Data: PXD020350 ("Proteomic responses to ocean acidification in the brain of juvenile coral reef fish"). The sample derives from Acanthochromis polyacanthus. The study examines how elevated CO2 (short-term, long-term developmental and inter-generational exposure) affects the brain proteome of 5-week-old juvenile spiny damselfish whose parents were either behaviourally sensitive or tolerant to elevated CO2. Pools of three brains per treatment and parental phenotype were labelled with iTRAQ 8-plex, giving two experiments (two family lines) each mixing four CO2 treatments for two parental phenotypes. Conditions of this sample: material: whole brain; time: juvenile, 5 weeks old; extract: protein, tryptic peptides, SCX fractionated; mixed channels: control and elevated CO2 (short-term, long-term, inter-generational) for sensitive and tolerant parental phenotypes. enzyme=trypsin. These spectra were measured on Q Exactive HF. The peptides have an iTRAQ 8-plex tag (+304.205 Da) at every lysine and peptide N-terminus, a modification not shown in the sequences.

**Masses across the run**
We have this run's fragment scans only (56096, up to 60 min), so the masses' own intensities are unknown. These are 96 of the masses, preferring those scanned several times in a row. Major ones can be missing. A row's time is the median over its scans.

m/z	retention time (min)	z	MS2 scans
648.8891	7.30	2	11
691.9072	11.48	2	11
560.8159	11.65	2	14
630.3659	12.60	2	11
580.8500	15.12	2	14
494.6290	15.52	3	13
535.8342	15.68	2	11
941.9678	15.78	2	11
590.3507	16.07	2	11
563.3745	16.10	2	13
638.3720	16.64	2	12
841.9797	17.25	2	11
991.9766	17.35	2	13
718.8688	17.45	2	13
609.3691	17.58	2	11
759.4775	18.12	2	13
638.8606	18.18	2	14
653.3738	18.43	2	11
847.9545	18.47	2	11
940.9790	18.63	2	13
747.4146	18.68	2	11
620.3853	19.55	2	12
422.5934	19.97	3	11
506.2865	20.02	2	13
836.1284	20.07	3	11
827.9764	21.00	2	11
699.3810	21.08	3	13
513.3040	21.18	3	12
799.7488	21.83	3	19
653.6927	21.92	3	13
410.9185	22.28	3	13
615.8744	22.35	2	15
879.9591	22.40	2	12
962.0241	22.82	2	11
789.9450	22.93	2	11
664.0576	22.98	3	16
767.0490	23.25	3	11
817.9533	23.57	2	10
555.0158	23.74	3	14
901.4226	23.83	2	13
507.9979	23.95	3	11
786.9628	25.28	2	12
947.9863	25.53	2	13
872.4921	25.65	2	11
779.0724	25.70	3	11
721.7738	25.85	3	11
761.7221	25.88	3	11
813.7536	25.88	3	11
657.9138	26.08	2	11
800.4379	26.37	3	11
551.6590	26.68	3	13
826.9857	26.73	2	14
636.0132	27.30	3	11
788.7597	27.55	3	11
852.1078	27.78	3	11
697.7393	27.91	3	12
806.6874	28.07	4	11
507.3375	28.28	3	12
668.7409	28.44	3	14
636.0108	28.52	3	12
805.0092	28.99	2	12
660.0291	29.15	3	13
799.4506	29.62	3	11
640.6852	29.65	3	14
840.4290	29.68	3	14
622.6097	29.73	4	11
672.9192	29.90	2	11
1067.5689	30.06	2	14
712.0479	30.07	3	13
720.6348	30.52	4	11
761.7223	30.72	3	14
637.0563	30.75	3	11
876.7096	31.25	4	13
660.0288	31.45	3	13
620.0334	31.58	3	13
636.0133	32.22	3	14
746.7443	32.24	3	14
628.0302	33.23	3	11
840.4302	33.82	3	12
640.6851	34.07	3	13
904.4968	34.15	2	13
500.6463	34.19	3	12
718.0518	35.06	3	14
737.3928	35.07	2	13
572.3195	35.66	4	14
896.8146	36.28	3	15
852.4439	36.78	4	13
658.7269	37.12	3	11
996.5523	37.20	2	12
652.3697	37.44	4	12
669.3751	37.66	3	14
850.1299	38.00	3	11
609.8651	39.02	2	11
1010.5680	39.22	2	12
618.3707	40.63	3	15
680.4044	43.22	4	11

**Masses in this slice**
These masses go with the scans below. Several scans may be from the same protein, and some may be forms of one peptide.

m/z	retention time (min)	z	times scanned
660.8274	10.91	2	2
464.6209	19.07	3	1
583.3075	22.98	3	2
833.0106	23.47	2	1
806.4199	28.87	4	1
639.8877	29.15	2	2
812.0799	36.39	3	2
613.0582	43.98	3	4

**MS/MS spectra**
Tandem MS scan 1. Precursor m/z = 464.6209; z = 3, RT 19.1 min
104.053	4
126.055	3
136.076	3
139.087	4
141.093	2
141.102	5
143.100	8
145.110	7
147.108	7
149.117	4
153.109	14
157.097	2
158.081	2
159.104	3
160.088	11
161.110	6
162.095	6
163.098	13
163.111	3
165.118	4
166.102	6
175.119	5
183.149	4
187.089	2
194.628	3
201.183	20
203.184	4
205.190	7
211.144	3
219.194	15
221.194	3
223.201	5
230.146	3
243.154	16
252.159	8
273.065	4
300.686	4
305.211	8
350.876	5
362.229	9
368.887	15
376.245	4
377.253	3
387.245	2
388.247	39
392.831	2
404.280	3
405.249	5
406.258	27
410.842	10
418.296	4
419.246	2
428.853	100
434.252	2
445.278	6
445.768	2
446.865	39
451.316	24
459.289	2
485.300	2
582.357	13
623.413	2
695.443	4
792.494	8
Explained peaks: 104.053 M immonium | 305.211 intact tag | 406.258 b1 | 445.278 y5++ | 451.316 y1 | 485.300 b2-H2O | 582.357 y2 | 695.443 y3 | 792.494 y4
Assignment: TPPPLMK [95%]
Protein: Actin-related protein 10 (A0A3Q1GVX3)

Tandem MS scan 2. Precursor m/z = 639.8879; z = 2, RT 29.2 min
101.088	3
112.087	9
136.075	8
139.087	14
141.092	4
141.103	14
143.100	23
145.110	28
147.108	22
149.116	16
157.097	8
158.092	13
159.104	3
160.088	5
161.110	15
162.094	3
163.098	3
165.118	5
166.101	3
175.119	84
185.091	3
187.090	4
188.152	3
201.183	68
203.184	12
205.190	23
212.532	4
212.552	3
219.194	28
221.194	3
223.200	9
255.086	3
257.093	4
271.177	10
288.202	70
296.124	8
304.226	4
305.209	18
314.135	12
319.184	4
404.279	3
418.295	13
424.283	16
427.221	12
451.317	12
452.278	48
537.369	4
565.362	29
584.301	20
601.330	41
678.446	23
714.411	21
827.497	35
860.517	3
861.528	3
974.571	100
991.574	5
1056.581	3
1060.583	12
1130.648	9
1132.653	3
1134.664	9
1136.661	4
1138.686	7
Explained peaks: 112.087 R-NH3 immonium | 157.097 int PS-CO | 158.092 y1-NH3 | 175.119 y1 | 185.091 int PS | 271.177 y2-NH3 | 288.202 y2 | 296.124 int PSE-H2O | 305.209 intact tag | 314.135 int PSE | 424.283 a1 | 427.221 int IPSE | 452.278 b1 | 537.369 a2 | 565.362 b2 | 584.301 y5-NH3 | 601.330 y5 | 678.446 b3 | 714.411 y6 | 827.497 y7 | 991.574 b6
Assignment: FIIPSEIR [99%]
Protein: Actin-related protein 10 (A0A3Q1GVX3)

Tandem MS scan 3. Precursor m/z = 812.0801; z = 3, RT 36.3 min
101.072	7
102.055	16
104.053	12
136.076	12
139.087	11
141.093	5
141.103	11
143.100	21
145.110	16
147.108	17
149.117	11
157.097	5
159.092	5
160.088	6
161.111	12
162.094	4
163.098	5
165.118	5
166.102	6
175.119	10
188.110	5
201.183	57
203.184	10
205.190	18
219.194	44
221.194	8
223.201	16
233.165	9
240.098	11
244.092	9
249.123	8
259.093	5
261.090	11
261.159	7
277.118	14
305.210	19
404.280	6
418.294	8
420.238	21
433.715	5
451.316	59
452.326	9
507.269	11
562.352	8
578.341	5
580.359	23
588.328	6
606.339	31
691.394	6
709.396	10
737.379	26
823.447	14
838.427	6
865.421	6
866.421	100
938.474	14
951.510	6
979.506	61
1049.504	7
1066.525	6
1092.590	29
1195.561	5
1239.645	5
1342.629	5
Explained peaks: 101.072 Q immonium | 102.055 E immonium | 104.053 M immonium | 233.165 int LF-CO | 244.092 int QD | 249.123 int FE-CO | 259.093 int EE | 261.090 int ME | 261.159 int LF | 277.118 int FE | 305.210 intact tag | 420.238 b1 | 451.316 y1 | 507.269 b2 | 562.352 y2-H2O | 578.341 a3 | 580.359 y2 | 588.328 b3-H2O | 606.339 b3 | 691.394 y3-H2O | 709.396 y3 | 737.379 b4 | 823.447 y4 | 838.427 a5 | 866.421 b5 | 938.474 y5 | 951.510 a6 | 979.506 b6 | 1049.504 y6-NH3 | 1066.525 y6 | 1092.590 b7 | 1195.561 y7 | 1239.645 b8 | 1342.629 y8
Assignment: DSVMEILFEQDNEEK [99%]
Protein: Actin-related protein 10 (A0A3Q1GVX3)

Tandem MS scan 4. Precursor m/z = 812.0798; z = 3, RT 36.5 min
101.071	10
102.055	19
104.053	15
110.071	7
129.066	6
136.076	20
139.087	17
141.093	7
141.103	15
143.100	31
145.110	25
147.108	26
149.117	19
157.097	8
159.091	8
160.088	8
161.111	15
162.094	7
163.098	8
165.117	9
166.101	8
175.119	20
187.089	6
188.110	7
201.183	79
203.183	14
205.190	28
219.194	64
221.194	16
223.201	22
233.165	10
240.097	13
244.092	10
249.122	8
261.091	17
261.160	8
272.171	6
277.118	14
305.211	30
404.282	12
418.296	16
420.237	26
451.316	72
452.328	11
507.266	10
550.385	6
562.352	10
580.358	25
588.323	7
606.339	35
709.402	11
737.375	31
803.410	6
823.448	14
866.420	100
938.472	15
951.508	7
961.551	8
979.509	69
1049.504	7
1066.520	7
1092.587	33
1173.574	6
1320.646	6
Same precursor as scan 3 and at about the same time. Shared peaks include that scan's b6, b7, y1, y2, y3, y4, y5 and y6.
Explained peaks: 101.071 Q immonium | 102.055 E immonium | 104.053 M immonium | 233.165 int LF-CO | 244.092 int QD | 249.122 int FE-CO | 261.091 int ME | 261.160 int LF | 277.118 int FE | 305.211 intact tag | 420.237 b1 | 451.316 y1 | 507.266 b2 | 562.352 y2-H2O | 580.358 y2 | 588.323 b3-H2O | 606.339 b3 | 709.402 y3 | 737.375 b4 | 823.448 y4 | 866.420 b5 | 938.472 y5 | 951.508 a6 | 979.509 b6 | 1049.504 y6-NH3 | 1066.520 y6 | 1092.587 b7
Assignment: DSVMEILFEQDNEEK [99%]
Protein: Actin-related protein 10 (A0A3Q1GVX3)

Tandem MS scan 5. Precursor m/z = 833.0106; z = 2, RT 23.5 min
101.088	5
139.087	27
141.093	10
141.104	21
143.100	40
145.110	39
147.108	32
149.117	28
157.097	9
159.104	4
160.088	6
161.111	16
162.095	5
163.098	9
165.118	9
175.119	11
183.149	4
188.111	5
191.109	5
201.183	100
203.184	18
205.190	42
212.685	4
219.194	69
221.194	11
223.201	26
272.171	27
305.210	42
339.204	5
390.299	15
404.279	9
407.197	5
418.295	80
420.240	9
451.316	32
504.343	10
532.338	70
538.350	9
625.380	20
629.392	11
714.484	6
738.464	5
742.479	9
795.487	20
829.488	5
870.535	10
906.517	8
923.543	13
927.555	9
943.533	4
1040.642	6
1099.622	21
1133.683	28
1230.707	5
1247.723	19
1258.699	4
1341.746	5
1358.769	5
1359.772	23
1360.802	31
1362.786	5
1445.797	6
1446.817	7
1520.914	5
Explained peaks: 305.210 intact tag | 339.204 int PIQ | 390.299 a1 | 418.295 b1 | 451.316 y1 | 504.343 a2 | 532.338 b2 | 538.350 y2 | 625.380 y3 | 629.392 b3 | 714.484 a4 | 738.464 y4 | 742.479 b4 | 795.487 y5 | 870.535 b5 | 906.517 y6-NH3 | 923.543 y6 | 927.555 b6 | 1040.642 b7 | 1133.683 y8 | 1230.707 y9-NH3 | 1247.723 y9
Assignment: INPIQGISSK [99%]
Protein: Cytochrome c oxidase subunit 4 (A0A3Q1FMA7)

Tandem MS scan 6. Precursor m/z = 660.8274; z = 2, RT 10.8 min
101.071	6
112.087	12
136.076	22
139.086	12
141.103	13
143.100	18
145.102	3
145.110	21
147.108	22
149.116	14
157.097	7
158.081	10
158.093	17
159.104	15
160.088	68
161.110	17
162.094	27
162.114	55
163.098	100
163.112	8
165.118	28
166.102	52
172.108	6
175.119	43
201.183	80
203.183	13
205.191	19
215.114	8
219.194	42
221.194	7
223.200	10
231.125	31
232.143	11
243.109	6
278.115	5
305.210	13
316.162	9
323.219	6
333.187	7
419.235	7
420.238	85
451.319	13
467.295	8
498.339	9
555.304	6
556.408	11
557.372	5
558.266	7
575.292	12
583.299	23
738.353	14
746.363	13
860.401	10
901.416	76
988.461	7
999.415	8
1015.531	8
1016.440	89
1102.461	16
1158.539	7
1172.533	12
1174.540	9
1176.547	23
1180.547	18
Explained peaks: 101.071 Q immonium | 112.087 R-NH3 immonium | 136.076 Y immonium | 158.093 y1-NH3 | 175.119 y1 | 215.114 y2-NH3 | 231.125 y4++ | 232.143 y2 | 305.210 intact tag | 316.162 y3-NH3 | 333.187 y3 | 420.238 b1 | 555.304 a2 | 558.266 y5-NH3 | 575.292 y5 | 583.299 b2 | 738.353 y6 | 746.363 b3 | 860.401 b4 | 901.416 y7 | 988.461 b5
Assignment: DYYNQTGR [99%]
Protein: Actin-related protein 10 (A0A3Q1GVX3)

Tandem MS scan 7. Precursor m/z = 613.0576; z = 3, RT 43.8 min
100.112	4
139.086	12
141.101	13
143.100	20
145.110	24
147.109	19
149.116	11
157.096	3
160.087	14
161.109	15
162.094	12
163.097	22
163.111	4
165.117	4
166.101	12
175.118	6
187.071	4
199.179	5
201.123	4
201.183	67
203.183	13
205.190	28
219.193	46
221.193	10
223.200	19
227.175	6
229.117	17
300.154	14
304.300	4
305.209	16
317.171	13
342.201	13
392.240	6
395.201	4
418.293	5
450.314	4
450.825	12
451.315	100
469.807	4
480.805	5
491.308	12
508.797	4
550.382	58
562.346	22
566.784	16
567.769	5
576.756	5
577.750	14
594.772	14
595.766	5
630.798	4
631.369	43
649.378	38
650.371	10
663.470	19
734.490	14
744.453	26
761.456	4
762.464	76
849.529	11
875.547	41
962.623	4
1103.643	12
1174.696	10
Explained peaks: 187.071 int DA | 199.179 int LI-CO | 201.123 int SL | 227.175 int LI | 229.117 int LD | 300.154 int LDA | 305.209 intact tag | 342.201 int ILD | 392.240 b1 | 451.315 y1 | 491.308 b2 | 550.382 y2 | 562.346 b3 | 631.369 b4-H2O | 649.378 b4 | 663.470 y3 | 734.490 y4 | 744.453 b5-H2O | 762.464 b5 | 849.529 y5 | 875.547 b6 | 962.623 y6 | 1103.643 b8 | 1174.696 b9
Assignment: SVASLILDALVK [99%]
Protein: Actin-related protein 10 (A0A3Q1GVX3)

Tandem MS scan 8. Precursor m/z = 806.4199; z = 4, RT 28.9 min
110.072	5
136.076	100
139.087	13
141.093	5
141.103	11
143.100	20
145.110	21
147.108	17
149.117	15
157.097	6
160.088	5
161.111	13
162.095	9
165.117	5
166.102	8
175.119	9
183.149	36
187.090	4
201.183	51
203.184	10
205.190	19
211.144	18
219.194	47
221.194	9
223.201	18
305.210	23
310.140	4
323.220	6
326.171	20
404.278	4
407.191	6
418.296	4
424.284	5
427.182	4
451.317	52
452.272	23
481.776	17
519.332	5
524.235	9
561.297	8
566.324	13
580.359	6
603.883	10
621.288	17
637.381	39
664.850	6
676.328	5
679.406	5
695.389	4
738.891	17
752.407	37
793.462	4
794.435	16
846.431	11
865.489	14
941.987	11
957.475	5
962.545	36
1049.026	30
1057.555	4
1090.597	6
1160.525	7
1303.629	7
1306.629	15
Explained peaks: 136.076 Y immonium | 183.149 int PL-CO | 211.144 int PL | 305.210 intact tag | 310.140 int PPD | 326.171 int PLD | 407.191 int PPPD | 424.284 a1 | 427.182 int PDVD | 451.317 y1 | 481.776 y6++ | 524.235 int PPDVD | 566.324 b2 | 580.359 y2 | 621.288 int PPPDVD | 637.381 y3 | 679.406 b3 | 738.891 b11++ | 752.407 y4 | 794.435 b4 | 865.489 y5 | 941.987 b15++ | 962.545 y6 | 1049.026 b17++
Assignment: FNLDGTAERPAPPPDVDYPLDGEK at M+1 [99%]
Protein: Actin-related protein 10 (A0A3Q1GVX3)

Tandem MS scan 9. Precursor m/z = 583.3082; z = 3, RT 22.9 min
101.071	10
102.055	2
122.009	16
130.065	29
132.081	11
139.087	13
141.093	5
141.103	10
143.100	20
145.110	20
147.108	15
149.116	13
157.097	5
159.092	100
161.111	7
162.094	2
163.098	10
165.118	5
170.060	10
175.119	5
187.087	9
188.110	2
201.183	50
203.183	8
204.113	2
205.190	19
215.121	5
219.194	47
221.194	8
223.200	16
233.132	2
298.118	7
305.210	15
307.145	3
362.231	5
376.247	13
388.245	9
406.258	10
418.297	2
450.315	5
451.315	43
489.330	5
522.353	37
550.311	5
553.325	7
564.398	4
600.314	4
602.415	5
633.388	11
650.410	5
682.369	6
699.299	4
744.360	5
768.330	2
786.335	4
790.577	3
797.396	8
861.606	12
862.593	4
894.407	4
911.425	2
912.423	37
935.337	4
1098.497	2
Explained peaks: 101.071 Q immonium | 102.055 E immonium | 159.092 W immonium | 305.210 intact tag | 406.258 b1 | 451.315 y1 | 522.353 y2 | 553.325 b2 | 633.388 y3-NH3 | 650.410 y3 | 682.369 b3 | 797.396 b4 | 894.407 b5-H2O | 912.423 b5 | 1098.497 b6
Assignment: TFEDDWQAK [99%]
Protein: Cytochrome c oxidase subunit 4 (A0A3Q1FMA7)

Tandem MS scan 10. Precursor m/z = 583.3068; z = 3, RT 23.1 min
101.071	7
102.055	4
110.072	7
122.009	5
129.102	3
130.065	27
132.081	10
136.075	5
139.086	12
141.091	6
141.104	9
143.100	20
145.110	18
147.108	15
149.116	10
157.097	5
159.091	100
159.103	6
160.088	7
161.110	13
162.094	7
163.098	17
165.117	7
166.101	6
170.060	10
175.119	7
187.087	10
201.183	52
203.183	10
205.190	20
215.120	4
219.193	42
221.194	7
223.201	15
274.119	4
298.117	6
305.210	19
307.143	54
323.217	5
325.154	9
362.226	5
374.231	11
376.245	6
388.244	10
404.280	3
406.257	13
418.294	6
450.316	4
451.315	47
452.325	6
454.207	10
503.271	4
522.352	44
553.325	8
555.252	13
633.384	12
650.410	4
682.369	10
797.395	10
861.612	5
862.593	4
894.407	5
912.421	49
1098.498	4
Same precursor as scan 9 and at about the same time. Recurring here: that scan's b2, b3, b4, b5, b6, y1, y2 and y3.
Explained peaks: 101.071 Q immonium | 102.055 E immonium | 159.091 W immonium | 305.210 intact tag | 406.257 b1 | 451.315 y1 | 522.352 y2 | 553.325 b2 | 633.384 y3-NH3 | 650.410 y3 | 682.369 b3 | 797.395 b4 | 894.407 b5-H2O | 912.421 b5 | 1098.498 b6
Assignment: TFEDDWQAK [99%]
Protein: Cytochrome c oxidase subunit 4 (A0A3Q1FMA7)

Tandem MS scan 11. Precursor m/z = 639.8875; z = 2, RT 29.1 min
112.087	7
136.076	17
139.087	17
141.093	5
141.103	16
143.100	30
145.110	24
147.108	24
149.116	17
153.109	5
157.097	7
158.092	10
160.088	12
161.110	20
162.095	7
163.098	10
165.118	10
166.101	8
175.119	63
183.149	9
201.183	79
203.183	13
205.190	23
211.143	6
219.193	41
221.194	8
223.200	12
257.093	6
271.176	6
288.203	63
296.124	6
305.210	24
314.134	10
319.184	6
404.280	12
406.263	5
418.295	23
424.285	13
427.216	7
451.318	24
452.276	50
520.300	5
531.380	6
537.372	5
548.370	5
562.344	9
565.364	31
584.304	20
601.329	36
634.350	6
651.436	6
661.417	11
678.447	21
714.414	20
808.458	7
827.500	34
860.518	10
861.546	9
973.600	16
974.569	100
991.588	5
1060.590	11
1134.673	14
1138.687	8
The same precursor as scan 2 and at about the same time. Recurring here: scan 2's b1, b2, b3, y1, y2, y5, y6 and y7.
Explained peaks: 112.087 R-NH3 immonium | 158.092 y1-NH3 | 175.119 y1 | 271.176 y2-NH3 | 288.203 y2 | 296.124 int PSE-H2O | 305.210 intact tag | 314.134 int PSE | 424.285 a1 | 427.216 int IPSE | 452.276 b1 | 537.372 a2 | 565.364 b2 | 584.304 y5-NH3 | 601.329 y5 | 678.447 b3 | 714.414 y6 | 827.500 y7
Assignment: FIIPSEIR [99%]
Protein: Actin-related protein 10 (A0A3Q1GVX3)

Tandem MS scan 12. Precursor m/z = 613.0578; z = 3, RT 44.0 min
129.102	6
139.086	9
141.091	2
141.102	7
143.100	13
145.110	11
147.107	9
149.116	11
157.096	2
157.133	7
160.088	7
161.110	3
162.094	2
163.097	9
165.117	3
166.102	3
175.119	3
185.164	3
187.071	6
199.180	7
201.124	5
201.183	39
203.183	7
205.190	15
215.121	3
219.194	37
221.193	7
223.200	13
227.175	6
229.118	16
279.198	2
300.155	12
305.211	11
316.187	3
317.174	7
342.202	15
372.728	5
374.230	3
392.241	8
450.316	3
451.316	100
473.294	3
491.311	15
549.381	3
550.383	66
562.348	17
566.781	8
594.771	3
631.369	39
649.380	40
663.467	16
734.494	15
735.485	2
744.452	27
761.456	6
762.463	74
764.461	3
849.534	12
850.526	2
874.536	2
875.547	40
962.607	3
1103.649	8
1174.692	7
Same precursor as scan 7 and at about the same time. Recurring here: that scan's b6, b8, b9, y1, y2, y3, y5 and y6.
Explained peaks: 187.071 int DA | 199.180 int LI-CO | 201.124 int SL | 227.175 int LI | 229.118 int LD | 300.155 int LDA | 305.211 intact tag | 342.202 int ILD | 392.241 b1 | 451.316 y1 | 491.311 b2 | 550.383 y2 | 562.348 b3 | 631.369 b4-H2O | 649.380 b4 | 663.467 y3 | 744.452 b5-H2O | 762.463 b5 | 849.534 y5 | 875.547 b6 | 962.607 y6 | 1103.649 b8 | 1174.692 b9
Assignment: SVASLILDALVK [99%]
Protein: Actin-related protein 10 (A0A3Q1GVX3)

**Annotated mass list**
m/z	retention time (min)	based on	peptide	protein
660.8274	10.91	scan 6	DYYNQTGR	Actin-related protein 10 (A0A3Q1GVX3)
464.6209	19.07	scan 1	TPPPLMK	Actin-related protein 10 (A0A3Q1GVX3)
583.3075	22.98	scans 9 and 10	TFEDDWQAK	Cytochrome c oxidase subunit 4 (A0A3Q1FMA7)
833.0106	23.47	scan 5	INPIQGISSK	Cytochrome c oxidase subunit 4 (A0A3Q1FMA7)
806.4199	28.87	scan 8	FNLDGTAERPAPPPDVDYPLDGEK at M+1	Actin-related protein 10 (A0A3Q1GVX3)
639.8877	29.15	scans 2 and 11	FIIPSEIR	Actin-related protein 10 (A0A3Q1GVX3)
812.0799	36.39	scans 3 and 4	DSVMEILFEQDNEEK	Actin-related protein 10 (A0A3Q1GVX3)
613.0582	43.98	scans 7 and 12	SVASLILDALVK	Actin-related protein 10 (A0A3Q1GVX3)

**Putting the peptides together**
- Scans 1, 2, 3, 4, 6, 7, 8, 11 and 12: 6 peptides of Actin-related protein 10 (A0A3Q1GVX3). These scans cover residues 37-44, 231-254, 264-290, 376-383 and 404-410 of its 417 residues.
- Scans 5, 9 and 10: 2 peptides of Cytochrome c oxidase subunit 4 (A0A3Q1FMA7). These scans cover residues 143-151 and 161-170 of its 179 residues.